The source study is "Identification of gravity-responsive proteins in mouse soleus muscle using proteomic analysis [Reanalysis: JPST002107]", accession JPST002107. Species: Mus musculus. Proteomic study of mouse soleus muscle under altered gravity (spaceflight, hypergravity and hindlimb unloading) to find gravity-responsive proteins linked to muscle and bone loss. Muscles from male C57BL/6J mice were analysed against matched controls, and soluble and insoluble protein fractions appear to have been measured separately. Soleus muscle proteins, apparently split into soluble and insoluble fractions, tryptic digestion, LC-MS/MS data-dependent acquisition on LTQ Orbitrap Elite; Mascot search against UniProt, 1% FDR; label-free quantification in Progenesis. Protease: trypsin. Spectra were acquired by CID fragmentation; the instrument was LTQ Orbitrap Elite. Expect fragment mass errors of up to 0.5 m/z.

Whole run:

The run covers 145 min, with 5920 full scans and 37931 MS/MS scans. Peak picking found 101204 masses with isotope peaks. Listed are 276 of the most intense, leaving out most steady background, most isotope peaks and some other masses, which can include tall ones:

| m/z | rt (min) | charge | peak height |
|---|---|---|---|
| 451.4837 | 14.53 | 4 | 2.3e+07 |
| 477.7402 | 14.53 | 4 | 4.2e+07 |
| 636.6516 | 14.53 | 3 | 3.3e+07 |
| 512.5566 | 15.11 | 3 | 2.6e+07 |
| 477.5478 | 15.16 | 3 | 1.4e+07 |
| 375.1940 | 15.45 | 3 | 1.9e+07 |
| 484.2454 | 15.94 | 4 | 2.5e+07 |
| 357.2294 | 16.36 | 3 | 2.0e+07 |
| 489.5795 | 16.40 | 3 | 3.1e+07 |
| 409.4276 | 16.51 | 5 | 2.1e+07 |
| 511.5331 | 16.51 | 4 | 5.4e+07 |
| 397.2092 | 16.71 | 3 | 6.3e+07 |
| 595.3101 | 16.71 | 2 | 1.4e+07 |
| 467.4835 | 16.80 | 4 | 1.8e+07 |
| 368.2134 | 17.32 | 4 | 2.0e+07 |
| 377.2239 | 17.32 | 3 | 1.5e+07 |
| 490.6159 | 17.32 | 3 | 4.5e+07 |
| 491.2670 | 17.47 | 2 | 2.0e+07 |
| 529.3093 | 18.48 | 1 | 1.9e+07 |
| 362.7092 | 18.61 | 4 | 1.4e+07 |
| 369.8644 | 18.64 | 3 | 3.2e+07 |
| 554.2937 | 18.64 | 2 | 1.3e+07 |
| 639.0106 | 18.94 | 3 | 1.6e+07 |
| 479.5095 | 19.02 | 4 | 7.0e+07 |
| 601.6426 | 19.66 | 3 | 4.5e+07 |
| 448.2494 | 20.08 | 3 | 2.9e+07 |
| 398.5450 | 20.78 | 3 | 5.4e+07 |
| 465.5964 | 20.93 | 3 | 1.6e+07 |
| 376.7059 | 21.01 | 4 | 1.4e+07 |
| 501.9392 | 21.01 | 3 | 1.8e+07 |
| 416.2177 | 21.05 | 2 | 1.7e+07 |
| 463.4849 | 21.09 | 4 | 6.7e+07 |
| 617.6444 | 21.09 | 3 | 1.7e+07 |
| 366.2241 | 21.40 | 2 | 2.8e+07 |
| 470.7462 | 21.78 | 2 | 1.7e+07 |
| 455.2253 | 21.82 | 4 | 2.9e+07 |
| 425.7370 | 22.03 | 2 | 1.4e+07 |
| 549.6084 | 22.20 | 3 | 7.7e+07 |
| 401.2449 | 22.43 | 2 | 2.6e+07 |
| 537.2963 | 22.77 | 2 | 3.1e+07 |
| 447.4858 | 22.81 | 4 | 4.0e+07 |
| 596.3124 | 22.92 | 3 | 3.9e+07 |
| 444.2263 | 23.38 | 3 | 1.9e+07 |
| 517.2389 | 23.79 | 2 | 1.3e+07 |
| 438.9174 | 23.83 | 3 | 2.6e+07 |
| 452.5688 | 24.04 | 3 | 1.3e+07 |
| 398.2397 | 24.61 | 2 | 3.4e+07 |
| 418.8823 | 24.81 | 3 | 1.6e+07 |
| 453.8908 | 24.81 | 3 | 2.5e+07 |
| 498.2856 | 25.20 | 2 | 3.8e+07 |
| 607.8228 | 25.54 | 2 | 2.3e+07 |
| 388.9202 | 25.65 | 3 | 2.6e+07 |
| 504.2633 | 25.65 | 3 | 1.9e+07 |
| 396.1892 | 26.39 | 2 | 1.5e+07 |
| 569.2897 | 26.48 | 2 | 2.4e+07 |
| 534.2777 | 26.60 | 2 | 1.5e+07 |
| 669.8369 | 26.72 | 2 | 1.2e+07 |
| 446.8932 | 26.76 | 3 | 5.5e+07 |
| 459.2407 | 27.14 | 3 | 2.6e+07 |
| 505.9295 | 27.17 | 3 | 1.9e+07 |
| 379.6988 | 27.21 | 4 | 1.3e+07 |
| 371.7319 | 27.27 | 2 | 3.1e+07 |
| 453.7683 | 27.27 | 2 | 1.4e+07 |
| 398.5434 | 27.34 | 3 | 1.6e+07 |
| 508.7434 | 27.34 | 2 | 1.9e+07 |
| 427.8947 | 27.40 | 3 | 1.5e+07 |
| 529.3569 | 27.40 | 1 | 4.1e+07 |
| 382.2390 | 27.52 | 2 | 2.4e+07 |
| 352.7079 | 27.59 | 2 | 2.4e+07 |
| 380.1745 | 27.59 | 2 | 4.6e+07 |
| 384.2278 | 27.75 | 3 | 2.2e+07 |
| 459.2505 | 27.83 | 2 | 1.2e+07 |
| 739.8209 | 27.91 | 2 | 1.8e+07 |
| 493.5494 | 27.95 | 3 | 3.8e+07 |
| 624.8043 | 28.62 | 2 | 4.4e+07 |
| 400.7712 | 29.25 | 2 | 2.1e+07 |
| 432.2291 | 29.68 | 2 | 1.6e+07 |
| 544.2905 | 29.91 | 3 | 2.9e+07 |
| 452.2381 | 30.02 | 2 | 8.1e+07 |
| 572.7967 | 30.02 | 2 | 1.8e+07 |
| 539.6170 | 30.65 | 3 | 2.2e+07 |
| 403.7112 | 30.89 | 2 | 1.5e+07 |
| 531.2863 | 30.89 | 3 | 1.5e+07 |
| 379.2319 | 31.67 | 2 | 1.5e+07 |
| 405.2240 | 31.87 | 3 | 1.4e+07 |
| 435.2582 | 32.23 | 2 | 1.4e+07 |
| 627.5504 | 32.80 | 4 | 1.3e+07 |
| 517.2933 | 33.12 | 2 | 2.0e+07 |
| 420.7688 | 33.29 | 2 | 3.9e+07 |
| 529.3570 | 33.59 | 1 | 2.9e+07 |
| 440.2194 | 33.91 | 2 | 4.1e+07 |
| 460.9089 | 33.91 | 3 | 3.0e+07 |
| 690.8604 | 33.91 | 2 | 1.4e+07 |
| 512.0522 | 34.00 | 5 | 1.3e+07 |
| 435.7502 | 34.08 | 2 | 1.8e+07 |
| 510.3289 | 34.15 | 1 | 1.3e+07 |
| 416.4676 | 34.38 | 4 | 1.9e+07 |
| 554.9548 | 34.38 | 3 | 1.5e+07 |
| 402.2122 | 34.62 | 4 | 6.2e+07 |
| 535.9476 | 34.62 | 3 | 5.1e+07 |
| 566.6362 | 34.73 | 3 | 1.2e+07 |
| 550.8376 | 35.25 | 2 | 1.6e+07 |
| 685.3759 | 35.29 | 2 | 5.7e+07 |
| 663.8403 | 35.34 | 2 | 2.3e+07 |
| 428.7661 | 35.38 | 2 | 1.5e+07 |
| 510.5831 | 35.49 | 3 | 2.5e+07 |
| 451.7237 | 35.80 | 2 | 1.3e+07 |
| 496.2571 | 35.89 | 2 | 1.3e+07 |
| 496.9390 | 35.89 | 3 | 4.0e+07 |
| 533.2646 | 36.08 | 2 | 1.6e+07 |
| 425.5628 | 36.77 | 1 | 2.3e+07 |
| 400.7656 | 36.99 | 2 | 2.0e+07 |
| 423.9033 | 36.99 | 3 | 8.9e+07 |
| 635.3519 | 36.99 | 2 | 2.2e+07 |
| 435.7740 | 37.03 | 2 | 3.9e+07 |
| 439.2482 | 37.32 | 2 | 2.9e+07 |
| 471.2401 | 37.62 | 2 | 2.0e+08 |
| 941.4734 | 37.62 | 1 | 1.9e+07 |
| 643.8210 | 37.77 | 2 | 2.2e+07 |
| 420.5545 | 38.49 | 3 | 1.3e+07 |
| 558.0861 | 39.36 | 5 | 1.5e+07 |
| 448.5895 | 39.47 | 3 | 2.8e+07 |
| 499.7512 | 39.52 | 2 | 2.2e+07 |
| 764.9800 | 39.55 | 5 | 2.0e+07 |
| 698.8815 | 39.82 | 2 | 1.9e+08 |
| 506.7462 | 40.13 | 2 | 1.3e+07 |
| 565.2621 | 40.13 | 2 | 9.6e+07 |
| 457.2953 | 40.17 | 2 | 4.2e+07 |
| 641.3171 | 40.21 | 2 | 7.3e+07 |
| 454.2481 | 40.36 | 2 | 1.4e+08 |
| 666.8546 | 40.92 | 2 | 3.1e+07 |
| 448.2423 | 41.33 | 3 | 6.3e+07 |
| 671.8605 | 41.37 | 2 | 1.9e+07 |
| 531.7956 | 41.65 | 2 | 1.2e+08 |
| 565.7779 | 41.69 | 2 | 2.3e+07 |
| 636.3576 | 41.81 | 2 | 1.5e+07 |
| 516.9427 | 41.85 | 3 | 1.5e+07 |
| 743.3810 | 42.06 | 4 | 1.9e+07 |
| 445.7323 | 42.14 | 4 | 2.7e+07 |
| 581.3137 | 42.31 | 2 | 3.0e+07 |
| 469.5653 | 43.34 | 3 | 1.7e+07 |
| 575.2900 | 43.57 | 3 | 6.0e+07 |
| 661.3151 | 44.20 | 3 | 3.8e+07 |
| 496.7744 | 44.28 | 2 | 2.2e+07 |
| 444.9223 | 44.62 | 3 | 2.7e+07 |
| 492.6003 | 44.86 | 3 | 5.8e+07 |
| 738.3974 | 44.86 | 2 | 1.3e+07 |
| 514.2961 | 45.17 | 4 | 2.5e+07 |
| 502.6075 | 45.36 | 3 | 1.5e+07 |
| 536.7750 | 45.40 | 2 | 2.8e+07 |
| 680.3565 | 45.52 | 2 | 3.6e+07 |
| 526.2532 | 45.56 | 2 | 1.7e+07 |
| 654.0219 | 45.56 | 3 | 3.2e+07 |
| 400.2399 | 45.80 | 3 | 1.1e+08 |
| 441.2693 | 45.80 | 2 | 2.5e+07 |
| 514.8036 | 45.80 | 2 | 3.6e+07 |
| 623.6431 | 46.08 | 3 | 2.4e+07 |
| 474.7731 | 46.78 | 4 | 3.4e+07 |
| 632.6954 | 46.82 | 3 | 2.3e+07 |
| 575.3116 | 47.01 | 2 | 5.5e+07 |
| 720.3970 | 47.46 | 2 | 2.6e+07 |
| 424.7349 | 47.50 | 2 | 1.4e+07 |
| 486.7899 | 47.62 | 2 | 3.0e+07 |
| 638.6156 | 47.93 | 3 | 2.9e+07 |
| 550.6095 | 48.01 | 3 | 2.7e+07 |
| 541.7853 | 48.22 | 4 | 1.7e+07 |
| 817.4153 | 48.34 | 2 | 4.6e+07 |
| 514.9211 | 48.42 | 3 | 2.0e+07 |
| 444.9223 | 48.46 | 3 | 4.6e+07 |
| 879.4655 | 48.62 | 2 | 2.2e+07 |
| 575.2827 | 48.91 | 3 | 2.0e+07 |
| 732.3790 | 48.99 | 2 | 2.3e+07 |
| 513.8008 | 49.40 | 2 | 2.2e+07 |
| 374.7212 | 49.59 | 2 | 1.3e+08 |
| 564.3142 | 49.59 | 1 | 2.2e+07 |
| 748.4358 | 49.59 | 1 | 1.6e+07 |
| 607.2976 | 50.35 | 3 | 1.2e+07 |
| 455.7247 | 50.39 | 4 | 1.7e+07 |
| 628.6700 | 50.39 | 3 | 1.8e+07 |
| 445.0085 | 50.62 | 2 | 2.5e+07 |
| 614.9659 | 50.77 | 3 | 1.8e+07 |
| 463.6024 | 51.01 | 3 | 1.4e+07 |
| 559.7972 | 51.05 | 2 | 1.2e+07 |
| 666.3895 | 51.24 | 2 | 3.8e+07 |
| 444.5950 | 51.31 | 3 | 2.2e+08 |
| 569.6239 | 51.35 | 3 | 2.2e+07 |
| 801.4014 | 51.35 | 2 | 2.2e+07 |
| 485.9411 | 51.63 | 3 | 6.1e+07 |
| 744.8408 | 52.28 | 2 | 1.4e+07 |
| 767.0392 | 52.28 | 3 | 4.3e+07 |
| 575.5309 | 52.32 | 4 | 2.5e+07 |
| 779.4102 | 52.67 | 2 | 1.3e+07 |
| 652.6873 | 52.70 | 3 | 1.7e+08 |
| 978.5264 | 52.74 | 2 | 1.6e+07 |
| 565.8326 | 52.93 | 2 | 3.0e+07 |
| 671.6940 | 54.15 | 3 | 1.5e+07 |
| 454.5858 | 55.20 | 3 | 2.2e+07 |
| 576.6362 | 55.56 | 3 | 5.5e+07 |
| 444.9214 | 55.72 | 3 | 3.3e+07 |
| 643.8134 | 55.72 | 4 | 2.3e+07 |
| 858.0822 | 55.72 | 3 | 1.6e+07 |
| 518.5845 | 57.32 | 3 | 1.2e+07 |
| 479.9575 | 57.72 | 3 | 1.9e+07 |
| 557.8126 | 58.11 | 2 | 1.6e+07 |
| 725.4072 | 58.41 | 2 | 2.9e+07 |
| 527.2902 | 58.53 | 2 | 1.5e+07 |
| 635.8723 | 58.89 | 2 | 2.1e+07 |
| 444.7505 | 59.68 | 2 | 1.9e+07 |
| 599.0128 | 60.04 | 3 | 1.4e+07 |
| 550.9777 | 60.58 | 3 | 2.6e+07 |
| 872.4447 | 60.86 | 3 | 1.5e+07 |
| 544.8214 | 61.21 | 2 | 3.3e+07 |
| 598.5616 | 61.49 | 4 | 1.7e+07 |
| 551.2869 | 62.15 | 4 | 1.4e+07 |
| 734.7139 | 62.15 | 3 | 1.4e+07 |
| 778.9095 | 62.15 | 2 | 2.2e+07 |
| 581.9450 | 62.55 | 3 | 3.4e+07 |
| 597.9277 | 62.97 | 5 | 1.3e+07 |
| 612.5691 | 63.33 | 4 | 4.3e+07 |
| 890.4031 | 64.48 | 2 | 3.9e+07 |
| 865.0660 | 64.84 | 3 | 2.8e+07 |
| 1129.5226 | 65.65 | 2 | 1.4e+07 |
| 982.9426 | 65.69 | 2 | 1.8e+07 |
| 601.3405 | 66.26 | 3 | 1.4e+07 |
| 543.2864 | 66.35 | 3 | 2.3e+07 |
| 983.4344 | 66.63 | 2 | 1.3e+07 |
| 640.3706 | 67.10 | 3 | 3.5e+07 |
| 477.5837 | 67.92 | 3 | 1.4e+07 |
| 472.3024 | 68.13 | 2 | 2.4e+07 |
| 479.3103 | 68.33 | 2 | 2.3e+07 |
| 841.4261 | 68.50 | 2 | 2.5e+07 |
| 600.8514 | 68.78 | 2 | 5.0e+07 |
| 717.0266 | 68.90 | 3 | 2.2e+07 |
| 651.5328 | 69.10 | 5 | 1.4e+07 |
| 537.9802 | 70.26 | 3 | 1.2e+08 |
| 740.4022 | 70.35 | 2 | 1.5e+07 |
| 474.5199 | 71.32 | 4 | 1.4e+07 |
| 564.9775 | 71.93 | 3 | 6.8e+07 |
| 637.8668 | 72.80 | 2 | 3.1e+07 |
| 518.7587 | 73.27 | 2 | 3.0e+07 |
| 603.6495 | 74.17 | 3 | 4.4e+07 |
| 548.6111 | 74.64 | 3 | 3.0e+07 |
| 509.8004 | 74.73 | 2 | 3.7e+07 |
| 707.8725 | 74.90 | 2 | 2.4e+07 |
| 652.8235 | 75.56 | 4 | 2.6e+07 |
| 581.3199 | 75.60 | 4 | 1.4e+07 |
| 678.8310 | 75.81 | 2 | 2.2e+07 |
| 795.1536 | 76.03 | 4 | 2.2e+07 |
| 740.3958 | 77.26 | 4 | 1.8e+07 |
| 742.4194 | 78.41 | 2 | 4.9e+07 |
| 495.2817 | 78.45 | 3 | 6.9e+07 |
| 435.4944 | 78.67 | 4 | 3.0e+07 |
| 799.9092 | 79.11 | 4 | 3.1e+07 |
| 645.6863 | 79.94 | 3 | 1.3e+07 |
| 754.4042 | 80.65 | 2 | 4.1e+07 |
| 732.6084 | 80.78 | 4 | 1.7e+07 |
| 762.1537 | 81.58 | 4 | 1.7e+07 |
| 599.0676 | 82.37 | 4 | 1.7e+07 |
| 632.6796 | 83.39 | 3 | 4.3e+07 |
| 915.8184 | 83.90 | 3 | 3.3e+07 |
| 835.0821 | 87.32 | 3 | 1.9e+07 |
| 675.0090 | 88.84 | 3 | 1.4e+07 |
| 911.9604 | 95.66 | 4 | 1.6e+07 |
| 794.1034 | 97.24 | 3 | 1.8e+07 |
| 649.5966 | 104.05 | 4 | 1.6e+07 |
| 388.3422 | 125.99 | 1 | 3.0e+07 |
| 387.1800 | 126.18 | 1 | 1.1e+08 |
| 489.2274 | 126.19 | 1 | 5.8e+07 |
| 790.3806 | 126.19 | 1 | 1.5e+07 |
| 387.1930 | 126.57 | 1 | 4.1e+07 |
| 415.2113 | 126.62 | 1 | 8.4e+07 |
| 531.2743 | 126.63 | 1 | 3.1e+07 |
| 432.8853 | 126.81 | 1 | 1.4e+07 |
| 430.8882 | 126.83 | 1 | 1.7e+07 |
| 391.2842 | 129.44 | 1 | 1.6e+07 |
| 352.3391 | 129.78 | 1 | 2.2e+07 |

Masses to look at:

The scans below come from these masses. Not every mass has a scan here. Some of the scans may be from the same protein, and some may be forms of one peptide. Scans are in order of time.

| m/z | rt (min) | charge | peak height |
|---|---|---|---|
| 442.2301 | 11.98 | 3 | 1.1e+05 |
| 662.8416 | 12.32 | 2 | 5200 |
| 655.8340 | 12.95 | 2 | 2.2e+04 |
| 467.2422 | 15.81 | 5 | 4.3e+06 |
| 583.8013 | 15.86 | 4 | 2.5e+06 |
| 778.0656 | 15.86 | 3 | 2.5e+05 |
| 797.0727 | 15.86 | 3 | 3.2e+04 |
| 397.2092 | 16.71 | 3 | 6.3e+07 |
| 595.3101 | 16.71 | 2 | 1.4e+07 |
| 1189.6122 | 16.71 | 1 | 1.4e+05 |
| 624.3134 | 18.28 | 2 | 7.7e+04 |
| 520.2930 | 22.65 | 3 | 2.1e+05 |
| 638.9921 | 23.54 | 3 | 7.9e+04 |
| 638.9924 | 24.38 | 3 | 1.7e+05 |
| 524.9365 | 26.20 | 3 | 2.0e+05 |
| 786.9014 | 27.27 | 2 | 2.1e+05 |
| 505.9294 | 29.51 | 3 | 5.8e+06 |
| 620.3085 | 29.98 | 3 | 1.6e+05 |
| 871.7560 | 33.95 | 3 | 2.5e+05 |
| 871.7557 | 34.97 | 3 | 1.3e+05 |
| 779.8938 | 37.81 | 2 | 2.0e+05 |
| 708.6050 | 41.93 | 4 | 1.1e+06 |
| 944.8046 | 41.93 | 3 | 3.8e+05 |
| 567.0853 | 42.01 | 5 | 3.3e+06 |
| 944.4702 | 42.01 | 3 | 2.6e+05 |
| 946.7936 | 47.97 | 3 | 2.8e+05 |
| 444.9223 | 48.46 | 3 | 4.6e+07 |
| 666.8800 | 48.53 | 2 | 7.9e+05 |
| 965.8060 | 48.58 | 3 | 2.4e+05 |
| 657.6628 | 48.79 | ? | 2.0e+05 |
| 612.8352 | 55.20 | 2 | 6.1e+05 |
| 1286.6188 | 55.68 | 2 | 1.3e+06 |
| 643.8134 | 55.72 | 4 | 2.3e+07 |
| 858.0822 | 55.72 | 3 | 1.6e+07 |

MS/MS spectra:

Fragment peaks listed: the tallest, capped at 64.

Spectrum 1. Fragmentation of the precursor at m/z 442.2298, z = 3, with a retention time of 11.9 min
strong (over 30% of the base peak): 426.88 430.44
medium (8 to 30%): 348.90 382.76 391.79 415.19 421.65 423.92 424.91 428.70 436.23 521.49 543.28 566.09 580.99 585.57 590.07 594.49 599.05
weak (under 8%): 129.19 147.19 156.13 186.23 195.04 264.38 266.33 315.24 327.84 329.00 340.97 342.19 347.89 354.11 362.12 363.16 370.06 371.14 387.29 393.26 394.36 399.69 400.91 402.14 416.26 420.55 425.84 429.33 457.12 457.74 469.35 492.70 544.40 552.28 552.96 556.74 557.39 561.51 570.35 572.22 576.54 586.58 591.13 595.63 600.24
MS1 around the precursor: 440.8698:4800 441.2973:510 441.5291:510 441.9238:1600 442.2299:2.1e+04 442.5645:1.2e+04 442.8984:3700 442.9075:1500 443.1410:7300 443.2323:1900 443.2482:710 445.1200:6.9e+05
Ion assignments:
m/z 147.19: y1 +K
m/z 469.35: y3 +KH(+57.02)
m/z 391.79: y6^2+ +PTD
m/z 566.09: y9^2+ +GYK
m/z 594.49: y10^2+ +G
m/z 195.04: b2 +HG
m/z 415.19: b4 +GY
m/z 543.28: b5 +K
m/z 428.70: b8^2+ +PTD
m/z 590.07: b10^2+ +KH(+57.02)
m/z 382.76: y6-18^2+
m/z 580.99: b10-18^2+
m/z 436.23: parent-18^3+
m/z 544.40: b5 isotope
Peptide: HGGYKPTDKH(+57.02)K, probability 0.45 or HGGYKPTDK(+57.02)HK, probability 0.20 or HGGYK(+57.02)PTDKHK, probability 0.05

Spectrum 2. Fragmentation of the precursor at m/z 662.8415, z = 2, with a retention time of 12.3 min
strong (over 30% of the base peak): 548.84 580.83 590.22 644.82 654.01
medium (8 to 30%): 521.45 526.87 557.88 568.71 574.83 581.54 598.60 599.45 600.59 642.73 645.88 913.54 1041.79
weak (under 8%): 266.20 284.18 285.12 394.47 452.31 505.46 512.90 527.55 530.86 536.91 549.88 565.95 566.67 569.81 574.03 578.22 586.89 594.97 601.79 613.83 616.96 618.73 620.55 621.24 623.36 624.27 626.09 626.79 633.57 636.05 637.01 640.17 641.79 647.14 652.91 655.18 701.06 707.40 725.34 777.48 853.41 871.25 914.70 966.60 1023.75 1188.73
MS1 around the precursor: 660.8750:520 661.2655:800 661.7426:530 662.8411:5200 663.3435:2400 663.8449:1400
Ion assignments:
m/z 527.55: y4
m/z 913.54: b8
m/z 1041.79: b9 +K
m/z 521.45: b9^2+
m/z 590.22: b10^2+ +H
m/z 394.47: y3-18
m/z 1023.75: b9-18
m/z 654.01: parent-18^2+
m/z 914.70: b8 isotope
Peptide: (+57.02)-HGGYKPTDKHK, probability 0.50 or H(+57.02)GGYKPTDKHK, probability 0.20

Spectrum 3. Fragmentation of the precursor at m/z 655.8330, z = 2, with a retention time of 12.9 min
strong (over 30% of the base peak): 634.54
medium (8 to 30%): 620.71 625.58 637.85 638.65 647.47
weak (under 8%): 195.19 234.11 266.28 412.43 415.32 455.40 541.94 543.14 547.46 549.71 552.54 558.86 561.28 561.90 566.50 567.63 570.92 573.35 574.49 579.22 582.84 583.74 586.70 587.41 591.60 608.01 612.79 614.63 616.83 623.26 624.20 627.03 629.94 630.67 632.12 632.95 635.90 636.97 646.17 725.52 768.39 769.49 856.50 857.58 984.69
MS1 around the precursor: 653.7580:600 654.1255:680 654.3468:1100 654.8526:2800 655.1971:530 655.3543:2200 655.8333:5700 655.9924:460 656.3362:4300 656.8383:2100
Ion assignments:
m/z 455.40: y3 +K(+43.01)HK
m/z 768.39: y6 +PTD
m/z 587.41: y10^2+
m/z 415.32: b4
m/z 856.50: b8
m/z 234.11: b3-18
m/z 623.26: b6-17
m/z 624.20: b6-17 isotope
m/z 769.49: y6 isotope
m/z 857.58: b8 isotope
Peptide: HGGYKPTDK(+43.01)HK, probability 0.45 or HGGYKPTDKHK(+43.01), probability 0.45

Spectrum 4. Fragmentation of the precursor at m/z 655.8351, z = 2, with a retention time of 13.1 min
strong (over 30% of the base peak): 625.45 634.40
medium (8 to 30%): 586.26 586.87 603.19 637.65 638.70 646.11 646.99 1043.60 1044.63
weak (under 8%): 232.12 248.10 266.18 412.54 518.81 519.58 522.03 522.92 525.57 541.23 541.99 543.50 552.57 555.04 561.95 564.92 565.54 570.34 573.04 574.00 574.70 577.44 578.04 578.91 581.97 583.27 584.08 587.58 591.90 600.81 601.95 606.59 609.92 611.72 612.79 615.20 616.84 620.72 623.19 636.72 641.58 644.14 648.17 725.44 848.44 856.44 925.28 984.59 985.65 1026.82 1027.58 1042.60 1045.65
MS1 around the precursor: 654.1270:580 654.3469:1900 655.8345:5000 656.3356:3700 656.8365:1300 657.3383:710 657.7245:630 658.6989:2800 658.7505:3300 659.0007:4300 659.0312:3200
Ion assignments: no ion series assigned
Peptide: not identified

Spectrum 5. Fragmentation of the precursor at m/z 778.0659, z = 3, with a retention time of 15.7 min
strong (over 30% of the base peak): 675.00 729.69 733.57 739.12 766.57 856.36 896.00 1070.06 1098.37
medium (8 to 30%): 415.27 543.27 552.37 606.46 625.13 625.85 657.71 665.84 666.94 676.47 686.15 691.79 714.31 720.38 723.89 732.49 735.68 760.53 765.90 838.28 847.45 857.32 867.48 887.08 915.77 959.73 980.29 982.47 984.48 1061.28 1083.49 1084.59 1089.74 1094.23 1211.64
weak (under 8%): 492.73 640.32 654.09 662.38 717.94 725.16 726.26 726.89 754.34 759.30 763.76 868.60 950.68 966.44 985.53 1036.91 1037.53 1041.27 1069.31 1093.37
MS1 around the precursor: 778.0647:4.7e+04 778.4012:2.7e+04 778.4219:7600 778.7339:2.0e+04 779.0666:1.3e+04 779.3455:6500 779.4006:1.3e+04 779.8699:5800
Ion assignments:
m/z 754.34: y6
m/z 867.48: y7 +L
m/z 982.47: y8 +D
m/z 1083.49: y9 +T
m/z 1211.64: y10 +K
m/z 606.46: y10^2+
m/z 675.00: y11^2+ +H
m/z 739.12: y12^2+ +K
m/z 959.73: y16^2+
m/z 1041.27: y17^2+ +Y
m/z 1098.37: y19^2+ +GG
m/z 732.49: y19^3+
m/z 415.27: b4
m/z 543.27: b5 +K
m/z 856.36: b8 +PTD
m/z 984.48: b9 +K
m/z 492.73: b9^2+
m/z 733.57: b13^2+
m/z 915.77: b16^2+ +LNH
m/z 980.29: b17^2+ +E
m/z 1036.91: b18^2+ +N
m/z 729.69: b19^3+ +L
m/z 665.84: y11-18^2+
m/z 950.68: y16-18^2+
m/z 966.44: b9-18
m/z 552.37: b10-18^2+
m/z 857.32: b8 isotope
m/z 868.60: y7 isotope
m/z 985.53: b9 isotope
m/z 1084.59: y9 isotope
Peptide: HGGYKPTDKHKTDLNHENLK, probability 0.99

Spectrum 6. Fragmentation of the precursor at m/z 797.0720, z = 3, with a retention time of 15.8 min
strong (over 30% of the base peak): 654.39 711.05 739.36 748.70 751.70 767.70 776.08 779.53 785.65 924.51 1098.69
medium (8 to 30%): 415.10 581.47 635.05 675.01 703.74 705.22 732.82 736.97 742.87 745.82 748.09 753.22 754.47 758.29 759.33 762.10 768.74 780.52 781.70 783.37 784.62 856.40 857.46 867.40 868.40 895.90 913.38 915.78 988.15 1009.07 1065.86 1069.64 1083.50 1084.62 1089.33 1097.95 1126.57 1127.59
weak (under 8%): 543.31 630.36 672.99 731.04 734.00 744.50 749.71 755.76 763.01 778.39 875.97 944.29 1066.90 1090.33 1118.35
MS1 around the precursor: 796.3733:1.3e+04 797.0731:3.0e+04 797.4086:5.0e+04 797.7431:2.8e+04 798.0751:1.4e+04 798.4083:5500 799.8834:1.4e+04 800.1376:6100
Ion assignments:
m/z 754.47: y6
m/z 867.40: y7 +L
m/z 1083.50: y9 +TD
m/z 675.01: y11^2+ +HK
m/z 767.70: y12^2+ +K(+57.02)
m/z 988.15: y16^2+
m/z 1069.64: y17^2+ +Y
m/z 1097.95: y18^2+ +G
m/z 1126.57: y19^2+ +G
m/z 751.70: y19^3+
m/z 415.10: b4
m/z 543.31: b5 +K
m/z 856.40: b8 +PTD
m/z 762.10: b13^2+
m/z 944.29: b16^2+ +LNH
m/z 1065.86: b18^2+ +EN
m/z 711.05: b18^3+
m/z 748.70: b19^3+ +L
m/z 857.46: b8 isotope
m/z 868.40: y7 isotope
m/z 1084.62: y9 isotope
Peptide: HGGYKPTDK(+57.02)HKTDLNHENLK, probability 0.25 or HGGYKPTDKHK(+57.02)TDLNHENLK, probability 0.20 or HGGYKPTDKH(+57.02)KTDLNHENLK, probability 0.10 or HGGYK(+57.02)PTDKHKTDLNHENLK, probability 0.10

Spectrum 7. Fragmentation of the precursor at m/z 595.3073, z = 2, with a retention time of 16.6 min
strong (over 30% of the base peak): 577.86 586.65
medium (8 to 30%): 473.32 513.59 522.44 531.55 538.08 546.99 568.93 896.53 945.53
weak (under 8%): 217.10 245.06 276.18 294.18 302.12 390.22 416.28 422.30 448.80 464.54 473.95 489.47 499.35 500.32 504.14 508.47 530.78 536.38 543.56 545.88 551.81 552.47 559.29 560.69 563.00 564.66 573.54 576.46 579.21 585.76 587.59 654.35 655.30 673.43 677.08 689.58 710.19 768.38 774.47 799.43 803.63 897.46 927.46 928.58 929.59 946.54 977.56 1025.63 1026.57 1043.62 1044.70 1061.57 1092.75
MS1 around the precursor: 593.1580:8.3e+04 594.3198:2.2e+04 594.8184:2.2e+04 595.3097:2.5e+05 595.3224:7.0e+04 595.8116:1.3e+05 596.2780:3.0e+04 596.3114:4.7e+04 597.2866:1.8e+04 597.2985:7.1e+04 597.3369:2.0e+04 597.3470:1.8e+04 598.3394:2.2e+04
Ion assignments:
m/z 294.18: y2 +FK
m/z 422.30: y3 +K
m/z 536.38: y4 +N
m/z 673.43: y5 +H
m/z 774.47: y6 +T
m/z 945.53: y8 +GN
m/z 473.32: y8^2+
m/z 546.99: y9^2+ +F
m/z 302.12: b3 +PFG
m/z 416.28: b4 +N
m/z 654.35: b6 +TH
m/z 768.38: b7 +N
m/z 896.53: b8 +K
m/z 1043.62: b9 +F
m/z 522.44: b9^2+
m/z 276.18: y2-18
m/z 927.46: y8-18
m/z 928.58: y8-17
m/z 538.08: y9-18^2+
m/z 499.35: b5-18
m/z 1025.63: b9-18
m/z 217.10: a2
m/z 586.65: parent-18^2+
m/z 655.30: b6 isotope
m/z 897.46: b8 isotope
m/z 929.59: y8-17 isotope
m/z 946.54: y8 isotope
m/z 1044.70: b9 isotope
Peptide: PFGNTHNKFK, probability 0.99

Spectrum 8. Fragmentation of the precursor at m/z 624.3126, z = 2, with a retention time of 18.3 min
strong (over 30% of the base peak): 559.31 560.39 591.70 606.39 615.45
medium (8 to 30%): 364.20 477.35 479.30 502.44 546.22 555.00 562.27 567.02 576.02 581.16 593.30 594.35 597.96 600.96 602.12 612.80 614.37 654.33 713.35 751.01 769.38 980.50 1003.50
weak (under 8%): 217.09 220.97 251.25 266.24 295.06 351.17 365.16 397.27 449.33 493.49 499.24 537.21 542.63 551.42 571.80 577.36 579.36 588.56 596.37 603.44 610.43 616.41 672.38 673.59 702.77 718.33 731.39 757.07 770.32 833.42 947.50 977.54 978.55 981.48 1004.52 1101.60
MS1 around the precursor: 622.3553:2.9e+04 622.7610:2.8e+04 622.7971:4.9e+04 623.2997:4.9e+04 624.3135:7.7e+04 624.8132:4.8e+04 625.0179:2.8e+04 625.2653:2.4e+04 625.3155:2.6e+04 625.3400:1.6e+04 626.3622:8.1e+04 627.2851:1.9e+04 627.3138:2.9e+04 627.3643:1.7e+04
Relative to scan 7, this peptide measures about 58.01 Da heavier. Shared peaks include that scan's b6. Shifted by that mass, divided by the ion's charge: that scan's b9 to 1101.60, y4 to 594.35, y5 to 731.39, y8 to 1003.50, y8^2+ to 502.44.
Ion assignments:
m/z 594.35: y4
m/z 731.39: y5 +H
m/z 1003.50: y8 +GNT
m/z 502.44: y8^2+
m/z 576.02: y9^2+ +F
m/z 654.33: b6
m/z 1101.60: b9 +NK(+58.01)F
m/z 577.36: y4-17
m/z 567.02: y9-18^2+
m/z 499.24: b5-18
m/z 217.09: a2
m/z 615.45: parent-18^2+
m/z 1004.52: y8 isotope
Peptide: PFGNTHNK(+58.01)FK, probability 0.75

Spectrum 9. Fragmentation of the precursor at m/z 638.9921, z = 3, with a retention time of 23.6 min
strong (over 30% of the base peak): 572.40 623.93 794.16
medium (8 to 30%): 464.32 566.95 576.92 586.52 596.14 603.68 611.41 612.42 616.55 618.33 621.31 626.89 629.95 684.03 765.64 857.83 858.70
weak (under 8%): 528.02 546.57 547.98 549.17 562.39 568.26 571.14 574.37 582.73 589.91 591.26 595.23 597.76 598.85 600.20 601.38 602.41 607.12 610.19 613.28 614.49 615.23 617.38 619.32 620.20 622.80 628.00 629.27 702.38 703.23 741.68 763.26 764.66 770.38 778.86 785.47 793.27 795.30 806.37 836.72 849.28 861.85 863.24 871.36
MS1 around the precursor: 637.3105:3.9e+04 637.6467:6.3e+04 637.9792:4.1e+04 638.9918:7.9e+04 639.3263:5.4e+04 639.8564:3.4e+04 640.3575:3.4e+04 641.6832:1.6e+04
Ion assignments: no ion series assigned
Peptide: no confident match

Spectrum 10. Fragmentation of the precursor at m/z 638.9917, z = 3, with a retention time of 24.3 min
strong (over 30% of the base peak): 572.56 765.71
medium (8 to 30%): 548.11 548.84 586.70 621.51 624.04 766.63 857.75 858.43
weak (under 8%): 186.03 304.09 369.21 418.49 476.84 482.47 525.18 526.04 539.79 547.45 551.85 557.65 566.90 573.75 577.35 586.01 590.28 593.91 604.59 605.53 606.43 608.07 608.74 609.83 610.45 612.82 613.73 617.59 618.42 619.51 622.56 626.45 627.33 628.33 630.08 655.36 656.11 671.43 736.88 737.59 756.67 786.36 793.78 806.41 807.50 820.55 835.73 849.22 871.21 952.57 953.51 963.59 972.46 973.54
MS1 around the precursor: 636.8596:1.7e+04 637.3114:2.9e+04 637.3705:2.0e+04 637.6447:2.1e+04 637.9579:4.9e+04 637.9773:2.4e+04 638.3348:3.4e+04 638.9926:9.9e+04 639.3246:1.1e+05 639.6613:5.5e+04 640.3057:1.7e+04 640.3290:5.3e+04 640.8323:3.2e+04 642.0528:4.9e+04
Ion assignments:
m/z 304.09: y2 +ER
m/z 548.11: y9^2+
m/z 655.36: y11^2+ +TL
m/z 736.88: y12^2+ +Y
m/z 765.71: y13^2+ +G
m/z 857.75: y14^2+ +K(+57.02)
m/z 572.56: y14^3+
m/z 820.55: b7
m/z 806.41: b14^2+
Peptide: SIK(+57.02)GYTLPPHC(+57.02)SRGER, probability 0.30 or (+57.02)-SIKGYTLPPHC(+57.02)SRGER, probability 0.05

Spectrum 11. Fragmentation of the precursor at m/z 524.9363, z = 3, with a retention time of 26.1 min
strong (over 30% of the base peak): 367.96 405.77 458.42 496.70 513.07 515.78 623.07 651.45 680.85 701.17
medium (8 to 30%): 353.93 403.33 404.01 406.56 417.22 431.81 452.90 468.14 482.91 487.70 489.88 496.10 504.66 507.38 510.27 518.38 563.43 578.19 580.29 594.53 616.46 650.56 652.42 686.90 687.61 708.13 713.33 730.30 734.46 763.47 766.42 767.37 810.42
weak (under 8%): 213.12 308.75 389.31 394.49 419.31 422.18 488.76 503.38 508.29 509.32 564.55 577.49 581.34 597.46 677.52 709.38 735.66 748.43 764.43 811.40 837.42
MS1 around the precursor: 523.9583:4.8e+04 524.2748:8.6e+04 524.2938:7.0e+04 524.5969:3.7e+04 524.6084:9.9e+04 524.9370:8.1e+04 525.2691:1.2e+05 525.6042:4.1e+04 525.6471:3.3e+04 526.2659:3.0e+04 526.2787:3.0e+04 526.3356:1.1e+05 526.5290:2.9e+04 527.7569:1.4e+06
Ion assignments:
m/z 422.18: y3 +C(+57.02)SR
m/z 713.33: y5 +PH(+57.02)
m/z 810.42: y6 +P
m/z 405.77: y6^2+
m/z 513.07: y8^2+ +TL
m/z 594.53: y9^2+ +Y
m/z 623.07: y10^2+ +G
m/z 686.90: y11^2+ +K
m/z 458.42: y11^3+
m/z 496.10: y12^3+ +I
m/z 763.47: b7
m/z 764.43: b7 isotope
m/z 811.40: y6 isotope
Peptide: SIKGYTLPPH(+57.02)C(+57.02)SR, probability 0.75

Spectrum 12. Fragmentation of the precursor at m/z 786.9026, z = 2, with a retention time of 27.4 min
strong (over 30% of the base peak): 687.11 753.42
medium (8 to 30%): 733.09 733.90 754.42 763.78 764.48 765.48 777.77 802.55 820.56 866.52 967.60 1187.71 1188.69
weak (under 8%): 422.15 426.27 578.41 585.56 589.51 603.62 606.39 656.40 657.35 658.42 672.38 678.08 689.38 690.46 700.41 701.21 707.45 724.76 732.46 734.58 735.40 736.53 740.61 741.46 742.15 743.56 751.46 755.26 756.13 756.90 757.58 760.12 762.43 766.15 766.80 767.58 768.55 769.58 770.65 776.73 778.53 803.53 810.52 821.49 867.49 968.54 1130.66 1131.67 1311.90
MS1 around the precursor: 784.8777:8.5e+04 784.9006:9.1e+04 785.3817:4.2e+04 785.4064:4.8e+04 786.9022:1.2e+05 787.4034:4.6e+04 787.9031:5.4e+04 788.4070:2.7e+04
Ion assignments:
m/z 422.15: y3 +C(+57.02)SR
m/z 656.40: y5 +PH
m/z 753.42: y6 +P
m/z 866.52: y7 +L
m/z 967.60: y8 +T
m/z 1130.66: y9 +Y
m/z 1187.71: y10 +G
m/z 687.11: y11^2+ +K(+57.02)
m/z 743.56: y12^2+ +I
m/z 606.39: b5
m/z 707.45: b6 +T
m/z 820.56: b7 +L
m/z 426.27: b4-17
m/z 589.51: b5-17
m/z 689.38: b6-18
m/z 802.55: b7-18
m/z 578.41: a5
m/z 777.77: parent-18^2+
m/z 657.35: y5 isotope
m/z 754.42: y6 isotope
m/z 821.49: b7 isotope
m/z 867.49: y7 isotope
m/z 968.54: y8 isotope
m/z 1131.67: y9 isotope
m/z 1188.69: y10 isotope
Peptide: SIK(+57.02)GYTLPPHC(+57.02)SR, probability 0.45 or (+57.02)-SIKGYTLPPHC(+57.02)SR, probability 0.25

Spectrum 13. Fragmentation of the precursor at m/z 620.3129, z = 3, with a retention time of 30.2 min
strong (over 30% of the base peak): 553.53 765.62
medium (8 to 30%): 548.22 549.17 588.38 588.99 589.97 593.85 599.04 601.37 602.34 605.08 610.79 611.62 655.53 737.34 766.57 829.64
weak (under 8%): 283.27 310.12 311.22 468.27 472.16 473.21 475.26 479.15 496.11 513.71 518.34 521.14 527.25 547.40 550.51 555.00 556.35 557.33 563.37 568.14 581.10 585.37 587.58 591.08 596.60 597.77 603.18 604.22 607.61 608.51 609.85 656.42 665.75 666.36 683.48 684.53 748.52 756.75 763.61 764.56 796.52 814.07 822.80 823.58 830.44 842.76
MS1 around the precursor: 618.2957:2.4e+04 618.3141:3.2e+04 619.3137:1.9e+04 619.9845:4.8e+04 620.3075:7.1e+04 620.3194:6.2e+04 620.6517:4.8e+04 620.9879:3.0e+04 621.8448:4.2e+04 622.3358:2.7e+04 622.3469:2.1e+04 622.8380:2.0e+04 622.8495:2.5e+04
Ion assignments:
m/z 604.22: y5
m/z 605.08: y10^2+
m/z 655.53: y11^2+ +T
m/z 737.34: y12^2+ +Y
m/z 765.62: y13^2+ +G
m/z 829.64: y14^2+ +K
m/z 553.53: y14^3+
m/z 548.22: y9^2+ or b10^2+
Peptide: SIKGYTLPPHC(+57.02)SRGER as its M+1 isotope, probability 0.25

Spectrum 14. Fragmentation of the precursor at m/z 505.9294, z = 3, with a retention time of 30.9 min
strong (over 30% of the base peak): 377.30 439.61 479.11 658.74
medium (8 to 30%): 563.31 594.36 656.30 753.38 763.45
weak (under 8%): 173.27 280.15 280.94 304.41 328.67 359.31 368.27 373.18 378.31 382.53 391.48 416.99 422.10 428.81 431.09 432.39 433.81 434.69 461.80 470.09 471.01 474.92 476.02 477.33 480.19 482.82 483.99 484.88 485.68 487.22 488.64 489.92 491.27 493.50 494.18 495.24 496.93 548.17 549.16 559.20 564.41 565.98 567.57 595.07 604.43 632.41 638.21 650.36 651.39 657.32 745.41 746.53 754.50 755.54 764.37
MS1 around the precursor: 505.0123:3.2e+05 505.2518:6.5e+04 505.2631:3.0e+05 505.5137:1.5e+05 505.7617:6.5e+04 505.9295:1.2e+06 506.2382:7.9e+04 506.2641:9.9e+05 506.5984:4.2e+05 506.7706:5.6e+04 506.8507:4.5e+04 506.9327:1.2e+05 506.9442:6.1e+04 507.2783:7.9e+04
Ion assignments:
m/z 422.10: y3 +C(+57.02)SR
m/z 559.20: y4 +H
m/z 656.30: y5 +P
m/z 753.38: y6 +P
m/z 377.30: y6^2+
m/z 594.36: y10^2+
m/z 658.74: y11^2+ +K
m/z 439.61: y11^3+
m/z 650.36: b6
m/z 763.45: b7 +L
m/z 479.11: b9^2+ +PP
m/z 745.41: b7-18
m/z 651.39: b6 isotope
m/z 657.32: y5 isotope
m/z 746.53: b7-18 isotope
m/z 754.50: y6 isotope
m/z 764.37: b7 isotope
Peptide: SIKGYTLPPHC(+57.02)SR, probability 0.99

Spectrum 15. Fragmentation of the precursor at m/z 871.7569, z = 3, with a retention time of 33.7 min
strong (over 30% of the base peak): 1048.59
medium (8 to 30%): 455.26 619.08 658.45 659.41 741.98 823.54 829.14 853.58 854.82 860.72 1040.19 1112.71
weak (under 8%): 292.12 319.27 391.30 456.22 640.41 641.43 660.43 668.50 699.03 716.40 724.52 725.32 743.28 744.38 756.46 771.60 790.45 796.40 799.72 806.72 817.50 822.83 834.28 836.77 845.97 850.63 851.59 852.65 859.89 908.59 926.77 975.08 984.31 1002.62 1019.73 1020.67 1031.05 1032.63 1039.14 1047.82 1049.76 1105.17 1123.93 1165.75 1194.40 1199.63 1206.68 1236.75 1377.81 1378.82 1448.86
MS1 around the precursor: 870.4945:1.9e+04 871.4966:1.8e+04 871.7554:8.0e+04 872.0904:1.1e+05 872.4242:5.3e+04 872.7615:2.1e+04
Ion assignments:
m/z 908.59: y7
m/z 1236.75: y10 +LSK
m/z 619.08: y10^2+
m/z 1448.86: y12 +PD
m/z 741.98: y18^3+
m/z 391.30: b3 +LNY
m/z 1002.62: b8
m/z 1165.75: b9 +Y
m/z 1377.81: b11 +PD
m/z 853.58: b14^2+ +LSK
m/z 823.54: b20^3+
m/z 1378.82: b11 isotope
Peptide: LNYKPQEEYPDLSKHNNH(+57.02)MAK, probability 0.15 or LNYKPQEEYPDLSKHNNHM(+57.02)AK, probability 0.10 or LNYKPQEEYPDLSK(+57.02)HNNHMAK, probability 0.05

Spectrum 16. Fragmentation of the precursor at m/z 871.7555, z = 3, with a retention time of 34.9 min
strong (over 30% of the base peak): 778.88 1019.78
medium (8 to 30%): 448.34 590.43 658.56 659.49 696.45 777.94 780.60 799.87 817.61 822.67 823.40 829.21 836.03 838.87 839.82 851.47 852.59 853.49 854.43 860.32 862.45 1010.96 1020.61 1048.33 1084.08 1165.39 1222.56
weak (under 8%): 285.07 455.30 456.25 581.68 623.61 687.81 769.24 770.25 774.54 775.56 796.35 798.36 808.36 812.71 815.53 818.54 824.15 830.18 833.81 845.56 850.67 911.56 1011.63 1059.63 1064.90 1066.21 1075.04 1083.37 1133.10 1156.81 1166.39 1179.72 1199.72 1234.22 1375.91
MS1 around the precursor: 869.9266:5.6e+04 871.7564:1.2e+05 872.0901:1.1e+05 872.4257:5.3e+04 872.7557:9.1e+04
Ion assignments:
m/z 851.47: y7
m/z 1179.72: y10 +LSK
m/z 590.43: y10^2+
m/z 777.94: y13^2+ +YPD
m/z 1019.78: y17^2+
m/z 1165.39: y19^2+ +YK
m/z 285.07: b2 +(+57.02)-LN
m/z 448.34: b3 +Y
m/z 1059.63: b8
m/z 1222.56: b9 +Y
m/z 774.54: b12^2+ +PDL
m/z 1064.90: b17^2+
m/z 1133.10: b18^2+ +H
m/z 1234.22: b20^2+ +MA
m/z 823.40: b20^3+
m/z 696.45: y12^2+ or y6-18
m/z 852.59: y7 isotope
Peptide: (+57.02)-LNYKPQEEYPDLSKHNNHMAK, probability 0.65

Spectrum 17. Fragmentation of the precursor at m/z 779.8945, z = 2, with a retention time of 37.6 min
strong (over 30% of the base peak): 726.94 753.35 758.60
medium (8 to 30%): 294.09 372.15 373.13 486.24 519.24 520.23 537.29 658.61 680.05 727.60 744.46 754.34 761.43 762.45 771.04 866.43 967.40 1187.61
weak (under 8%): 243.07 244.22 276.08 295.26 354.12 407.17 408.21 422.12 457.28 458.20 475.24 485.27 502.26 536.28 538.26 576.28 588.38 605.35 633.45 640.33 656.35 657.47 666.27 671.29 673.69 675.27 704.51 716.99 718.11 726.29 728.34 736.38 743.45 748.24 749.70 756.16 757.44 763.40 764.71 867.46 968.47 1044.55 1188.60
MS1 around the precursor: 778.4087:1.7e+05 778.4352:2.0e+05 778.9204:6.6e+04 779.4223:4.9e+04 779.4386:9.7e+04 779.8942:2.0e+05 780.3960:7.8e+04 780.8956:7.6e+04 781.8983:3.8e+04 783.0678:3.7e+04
Against scan 14, the neutral mass is about 43.01 Da heavier. Recurring here: scan 14's y3, y5, y6 and y11^2+.
Ion assignments:
m/z 422.12: y3 +C(+57.02)SR
m/z 656.35: y5 +PH
m/z 753.35: y6 +P
m/z 866.43: y7 +L
m/z 967.40: y8 +T
m/z 1187.61: y10 +GY
m/z 658.61: y11^2+ +K
m/z 372.15: b3 +(+43.01)-SIK
m/z 736.38: y6-17
m/z 675.27: b6-18
m/z 771.04: parent-18^2+
m/z 754.34: y6 isotope
m/z 867.46: y7 isotope
m/z 968.47: y8 isotope
m/z 1188.60: y10 isotope
Peptide: (+43.01)-SIKGYTLPPHC(+57.02)SR, probability 0.50 or SIK(+43.01)GYTLPPHC(+57.02)SR, probability 0.30

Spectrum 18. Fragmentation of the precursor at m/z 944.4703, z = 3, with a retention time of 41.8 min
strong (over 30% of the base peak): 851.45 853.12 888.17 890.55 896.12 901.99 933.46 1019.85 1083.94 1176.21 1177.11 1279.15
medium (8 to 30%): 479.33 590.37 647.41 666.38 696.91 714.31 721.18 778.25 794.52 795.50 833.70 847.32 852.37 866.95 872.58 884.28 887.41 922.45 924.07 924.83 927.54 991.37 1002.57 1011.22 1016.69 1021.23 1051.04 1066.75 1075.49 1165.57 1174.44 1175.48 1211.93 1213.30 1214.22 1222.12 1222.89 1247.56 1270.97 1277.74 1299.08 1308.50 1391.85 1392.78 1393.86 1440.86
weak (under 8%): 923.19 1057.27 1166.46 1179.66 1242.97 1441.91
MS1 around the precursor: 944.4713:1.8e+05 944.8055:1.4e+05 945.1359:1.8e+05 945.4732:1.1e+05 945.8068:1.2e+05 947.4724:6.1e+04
Ion assignments:
m/z 714.31: y6
m/z 851.45: y7 +H
m/z 1066.75: y9 +SK
m/z 1179.66: y10 +L
m/z 590.37: y10^2+
m/z 1391.85: y12 +PD
m/z 778.25: y13^2+ +Y
m/z 1019.85: y17^2+
m/z 1083.94: y18^2+ +K
m/z 1222.12: y20^2+ +NY
m/z 853.12: y21^3+ +L
m/z 666.38: b5
m/z 794.52: b6 +K
m/z 1277.74: b10
m/z 1440.86: b11 +Y
m/z 721.18: b11^2+
m/z 991.37: b16^2+
m/z 896.12: b22^3+
m/z 1002.57: b8-17
m/z 795.50: b6 isotope
m/z 852.37: y7 isotope
m/z 1392.78: y12 isotope
m/z 1441.91: b11 isotope
Peptide: FKLNYKPQEEYPDLSKHNNHMAK, probability 0.99

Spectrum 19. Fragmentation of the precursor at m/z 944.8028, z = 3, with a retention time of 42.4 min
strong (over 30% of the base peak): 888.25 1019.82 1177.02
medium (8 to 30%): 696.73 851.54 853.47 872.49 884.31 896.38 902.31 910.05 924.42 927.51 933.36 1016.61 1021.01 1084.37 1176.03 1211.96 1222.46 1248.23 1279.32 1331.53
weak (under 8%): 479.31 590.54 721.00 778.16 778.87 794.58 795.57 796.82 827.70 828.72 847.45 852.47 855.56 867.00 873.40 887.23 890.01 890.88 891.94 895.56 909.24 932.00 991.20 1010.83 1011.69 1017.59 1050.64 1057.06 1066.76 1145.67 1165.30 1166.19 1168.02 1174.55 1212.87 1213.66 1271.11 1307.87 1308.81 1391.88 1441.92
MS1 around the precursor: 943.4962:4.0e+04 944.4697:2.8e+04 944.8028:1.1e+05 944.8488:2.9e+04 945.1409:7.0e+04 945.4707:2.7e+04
Relative to scan 18, the neutral mass is about 1.00 Da heavier. Recurring here: scan 18's y9, y10^2+, y12, y13^2+, y17^2+, y18^2+, y20^2+ and y21^3+.
Ion assignments:
m/z 851.54: y7
m/z 1066.76: y9 +SK
m/z 590.54: y10^2+ +L
m/z 1391.88: y12 +PD
m/z 696.73: y12^2+
m/z 778.16: y13^2+ +Y
m/z 1019.82: y17^2+
m/z 1084.37: y18^2+ +K
m/z 1222.46: y20^2+ +NY
m/z 1279.32: y21^2+ +L
m/z 853.47: y21^3+
m/z 794.58: b6
m/z 1441.92: b11
m/z 827.70: b13^2+ +PD
m/z 884.31: b14^2+ +L
m/z 927.51: b15^2+ +S
m/z 795.57: b6 isotope
m/z 852.47: y7 isotope
Peptide: FKLNYKPQ(+0.98)EEYPDLSKHNNHMAK, probability 0.60 or FKLN(+0.98)YKPQEEYPDLSKHNNHMAK, probability 0.20

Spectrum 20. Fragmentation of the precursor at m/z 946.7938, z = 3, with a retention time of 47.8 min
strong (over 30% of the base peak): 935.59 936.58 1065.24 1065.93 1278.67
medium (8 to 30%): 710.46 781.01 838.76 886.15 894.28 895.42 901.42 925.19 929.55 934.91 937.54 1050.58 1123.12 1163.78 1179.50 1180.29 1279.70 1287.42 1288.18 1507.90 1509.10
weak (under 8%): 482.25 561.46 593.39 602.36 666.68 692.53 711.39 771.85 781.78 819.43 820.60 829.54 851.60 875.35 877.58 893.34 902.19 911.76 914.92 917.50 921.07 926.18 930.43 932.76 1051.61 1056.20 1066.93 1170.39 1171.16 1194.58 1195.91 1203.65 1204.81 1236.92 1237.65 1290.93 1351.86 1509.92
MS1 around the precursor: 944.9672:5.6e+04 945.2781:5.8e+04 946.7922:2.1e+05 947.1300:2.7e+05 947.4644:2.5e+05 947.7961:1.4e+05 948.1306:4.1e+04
Ion assignments:
m/z 561.46: y5
m/z 935.59: y8 +PNY
m/z 1050.58: y9 +D
m/z 1163.78: y10 +L
m/z 1278.67: y11 +D
m/z 1507.90: y14 +GGD
m/z 1065.24: y19^2+
m/z 1179.50: y21^2+ +LN(+0.98)
m/z 1287.42: y23^2+ +TD
m/z 901.42: y24^3+ +K
m/z 482.25: b4
m/z 710.46: b6 +LN(+0.98)
m/z 1203.65: b10
m/z 602.36: b10^2+
m/z 666.68: b11^2+ +K
m/z 781.01: b14^2+ +GGD
m/z 917.50: y8-18
m/z 692.53: b6-18
m/z 886.15: b16-18^2+
m/z 838.76: b15^2+ or y7
m/z 895.42: b16^2+ or y24-18^3+
m/z 711.39: b6 isotope
m/z 936.58: y8 isotope
m/z 1051.61: y9 isotope
m/z 1279.70: y11 isotope
m/z 1509.10: y14 isotope
Peptide: HKTDLN(+0.98)HENLKGGDDLDPNYVLSSR, probability 0.80 or HKTDLNHEN(+0.98)LKGGDDLDPNYVLSSR, probability 0.15

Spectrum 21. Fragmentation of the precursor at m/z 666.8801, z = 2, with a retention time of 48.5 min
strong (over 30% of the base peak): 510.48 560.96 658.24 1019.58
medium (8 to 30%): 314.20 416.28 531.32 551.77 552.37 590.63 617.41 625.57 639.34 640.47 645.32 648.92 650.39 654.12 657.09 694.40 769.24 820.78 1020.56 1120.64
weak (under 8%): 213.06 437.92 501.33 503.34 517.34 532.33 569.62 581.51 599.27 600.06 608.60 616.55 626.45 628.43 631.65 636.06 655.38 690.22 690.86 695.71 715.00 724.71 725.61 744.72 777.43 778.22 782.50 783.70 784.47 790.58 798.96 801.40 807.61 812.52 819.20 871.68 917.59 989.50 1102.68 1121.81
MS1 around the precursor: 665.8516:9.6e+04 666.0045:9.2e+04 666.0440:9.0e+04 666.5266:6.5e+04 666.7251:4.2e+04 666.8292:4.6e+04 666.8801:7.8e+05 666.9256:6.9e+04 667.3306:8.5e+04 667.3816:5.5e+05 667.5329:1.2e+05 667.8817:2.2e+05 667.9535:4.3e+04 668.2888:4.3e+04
Ion assignments:
m/z 416.28: y3 +KLR
m/z 531.32: y4 +N(+0.98)
m/z 694.40: y5 +Y
m/z 807.61: y6 +L
m/z 1019.58: y8 +PD
m/z 510.48: y8^2+
m/z 1120.64: y9 +T
m/z 560.96: y9^2+
m/z 617.41: y10^2+ +L
m/z 213.06: b2 +VL
m/z 314.20: b3 +T
m/z 639.34: b6 +PDL
m/z 917.59: b8 +YN(+0.98)
m/z 1102.68: y9-18
m/z 551.77: y9-18^2+
m/z 658.24: parent-18^2+
m/z 532.33: y4 isotope
m/z 1020.56: y8 isotope
m/z 1121.81: y9 isotope
Peptide: VLTPDLYN(+0.98)KLR, probability 0.99

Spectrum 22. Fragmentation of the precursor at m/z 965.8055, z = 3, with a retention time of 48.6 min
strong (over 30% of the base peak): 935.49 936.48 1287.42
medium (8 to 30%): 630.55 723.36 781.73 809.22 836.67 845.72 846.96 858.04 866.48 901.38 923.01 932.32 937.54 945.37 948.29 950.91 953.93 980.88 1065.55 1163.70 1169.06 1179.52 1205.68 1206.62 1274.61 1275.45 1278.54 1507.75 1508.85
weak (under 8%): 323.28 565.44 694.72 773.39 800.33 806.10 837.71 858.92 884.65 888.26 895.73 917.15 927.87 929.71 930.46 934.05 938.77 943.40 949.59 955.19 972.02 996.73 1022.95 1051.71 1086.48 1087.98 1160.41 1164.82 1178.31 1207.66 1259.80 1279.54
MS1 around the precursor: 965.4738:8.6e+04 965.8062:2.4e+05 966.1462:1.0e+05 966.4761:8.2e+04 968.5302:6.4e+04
Ion assignments:
m/z 935.49: y8
m/z 1163.70: y10 +LD
m/z 1278.54: y11 +D
m/z 1507.75: y14 +GGD
m/z 932.32: y17^2+ +NLK
m/z 996.73: y18^2+ +E
m/z 723.36: b12^2+
m/z 980.88: b17^2+
m/z 1086.48: b19^2+ +PN
m/z 1274.61: b22^2+ +YVL
m/z 972.02: b17-18^2+
m/z 809.22: b14^2+ or y15-18^2+
m/z 858.04: b15-18^2+ or y23^3+
m/z 936.48: y8 isotope
m/z 1164.82: y10 isotope
m/z 1279.54: y11 isotope
m/z 1508.85: y14 isotope
Peptide: HK(+58.01)TDLNHENLKGGDDLDPNYVLSSR, probability 0.45 or HKTDLNHENLK(+58.01)GGDDLDPNYVLSSR, probability 0.15

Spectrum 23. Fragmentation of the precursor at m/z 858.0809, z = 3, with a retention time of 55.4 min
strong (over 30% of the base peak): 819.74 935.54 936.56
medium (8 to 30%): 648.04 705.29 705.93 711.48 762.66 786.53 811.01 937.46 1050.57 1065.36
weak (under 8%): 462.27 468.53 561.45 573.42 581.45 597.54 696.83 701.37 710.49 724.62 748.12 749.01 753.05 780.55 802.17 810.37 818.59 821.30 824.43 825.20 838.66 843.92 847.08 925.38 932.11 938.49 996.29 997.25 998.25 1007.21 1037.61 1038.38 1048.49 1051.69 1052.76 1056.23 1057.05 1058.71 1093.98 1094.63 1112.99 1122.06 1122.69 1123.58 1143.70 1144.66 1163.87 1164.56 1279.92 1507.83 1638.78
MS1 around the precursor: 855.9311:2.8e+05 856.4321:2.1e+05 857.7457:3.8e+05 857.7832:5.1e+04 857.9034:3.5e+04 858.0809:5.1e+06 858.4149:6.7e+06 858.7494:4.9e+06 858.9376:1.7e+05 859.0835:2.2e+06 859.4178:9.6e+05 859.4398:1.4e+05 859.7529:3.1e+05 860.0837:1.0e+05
Ion assignments:
m/z 462.27: y4
m/z 561.45: y5 +V
m/z 935.54: y8 +PNY
m/z 1050.57: y9 +D
m/z 1507.83: y14
m/z 932.11: y17^2+ +NLK
m/z 1065.36: y19^2+ +HE
m/z 1122.06: y20^2+ +N
m/z 786.53: y21^3+ +L
m/z 824.43: b7
m/z 1122.69: b10 +LKG
m/z 648.04: b12^2+ +GD
m/z 705.29: b13^2+ +D
m/z 819.74: b15^2+ +LD
m/z 1037.61: a9
m/z 1094.63: a10
m/z 936.56: y8 isotope
m/z 1051.69: y9 isotope
Peptide: TDLNHENLKGGDDLDPNYVLSSR, probability 0.99

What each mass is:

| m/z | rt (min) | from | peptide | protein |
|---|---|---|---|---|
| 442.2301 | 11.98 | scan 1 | HGGYKPTDKH(+57.02)K (only a guess) | Ckm, if the peptide is right |
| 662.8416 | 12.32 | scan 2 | (+57.02)-HGGYKPTDKHK (only a guess) | Ckm, if the peptide is right |
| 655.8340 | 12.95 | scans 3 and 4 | HGGYKPTDK(+43.01)HK (site uncertain) | Ckm |
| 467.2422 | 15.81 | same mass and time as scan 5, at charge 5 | HGGYKPTDKHKTDLNHENLK | Ckm |
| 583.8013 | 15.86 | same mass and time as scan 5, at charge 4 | HGGYKPTDKHKTDLNHENLK | Ckm |
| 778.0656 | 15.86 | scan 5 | HGGYKPTDKHKTDLNHENLK | Ckm |
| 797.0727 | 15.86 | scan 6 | HGGYKPTDK(+57.02)HKTDLNHENLK (only a guess) | Ckm, if the peptide is right |
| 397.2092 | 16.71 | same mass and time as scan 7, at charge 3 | PFGNTHNKFK | Ckm |
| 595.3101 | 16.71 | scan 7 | PFGNTHNKFK | Ckm |
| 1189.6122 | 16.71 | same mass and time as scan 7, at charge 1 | PFGNTHNKFK | Ckm |
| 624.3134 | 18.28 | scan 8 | PFGNTHNK(+58.01)FK (uncertain) | Ckm, if the peptide is right |
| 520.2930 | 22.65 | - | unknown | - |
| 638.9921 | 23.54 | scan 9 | unknown | - |
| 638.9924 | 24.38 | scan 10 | SIK(+57.02)GYTLPPHC(+57.02)SRGER (only a guess) | Ckm, if the peptide is right |
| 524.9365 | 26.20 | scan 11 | SIKGYTLPPH(+57.02)C(+57.02)SR (uncertain) | Ckm, if the peptide is right |
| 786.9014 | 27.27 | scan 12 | SIK(+57.02)GYTLPPHC(+57.02)SR (only a guess) | Ckm, if the peptide is right |
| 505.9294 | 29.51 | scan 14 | SIKGYTLPPHC(+57.02)SR | Ckm |
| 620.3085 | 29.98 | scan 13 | SIKGYTLPPHC(+57.02)SRGER as its M+1 isotope (only a guess) | Ckm, if the peptide is right |
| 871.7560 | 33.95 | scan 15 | LNYKPQEEYPDLSKHNNH(+57.02)MAK (only a guess) | Ckm, if the peptide is right |
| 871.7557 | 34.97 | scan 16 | (+57.02)-LNYKPQEEYPDLSKHNNHMAK (uncertain) | Ckm, if the peptide is right |
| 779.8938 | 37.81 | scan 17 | (+43.01)-SIKGYTLPPHC(+57.02)SR (site uncertain) | Ckm |
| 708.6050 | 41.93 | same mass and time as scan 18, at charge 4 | FKLNYKPQEEYPDLSKHNNHMAK | Ckm |
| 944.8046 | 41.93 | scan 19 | FKLNYKPQ(+0.98)EEYPDLSKHNNHMAK (uncertain) | Ckm, if the peptide is right |
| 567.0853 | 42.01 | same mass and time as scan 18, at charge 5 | FKLNYKPQEEYPDLSKHNNHMAK | Ckm |
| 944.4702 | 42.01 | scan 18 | FKLNYKPQEEYPDLSKHNNHMAK | Ckm |
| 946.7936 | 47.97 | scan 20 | HKTDLN(+0.98)HENLKGGDDLDPNYVLSSR (site uncertain) | Ckm |
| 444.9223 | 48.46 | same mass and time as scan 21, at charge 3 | VLTPDLYN(+0.98)KLR | Ckm |
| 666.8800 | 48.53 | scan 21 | VLTPDLYN(+0.98)KLR | Ckm |
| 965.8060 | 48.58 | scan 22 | HK(+58.01)TDLNHENLKGGDDLDPNYVLSSR (only a guess) | Ckm, if the peptide is right |
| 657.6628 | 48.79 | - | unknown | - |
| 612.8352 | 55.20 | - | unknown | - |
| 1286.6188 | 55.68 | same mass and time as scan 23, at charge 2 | TDLNHENLKGGDDLDPNYVLSSR | Ckm |
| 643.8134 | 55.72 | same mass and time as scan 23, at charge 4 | TDLNHENLKGGDDLDPNYVLSSR | Ckm |
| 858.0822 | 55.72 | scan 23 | TDLNHENLKGGDDLDPNYVLSSR | Ckm |

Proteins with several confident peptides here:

- Scans 3, 5, 7, 14, 17, 18, 20, 21 and 23: 8 peptides of Creatine kinase M-type (Ckm, P07310). These scans cover residues 2-43, 97-130 and 136-148 of its 381 residues. Scans 1, 2, 6, 8, 10, 11, 12, 13, 15, 16, 19 and 22 may belong here too.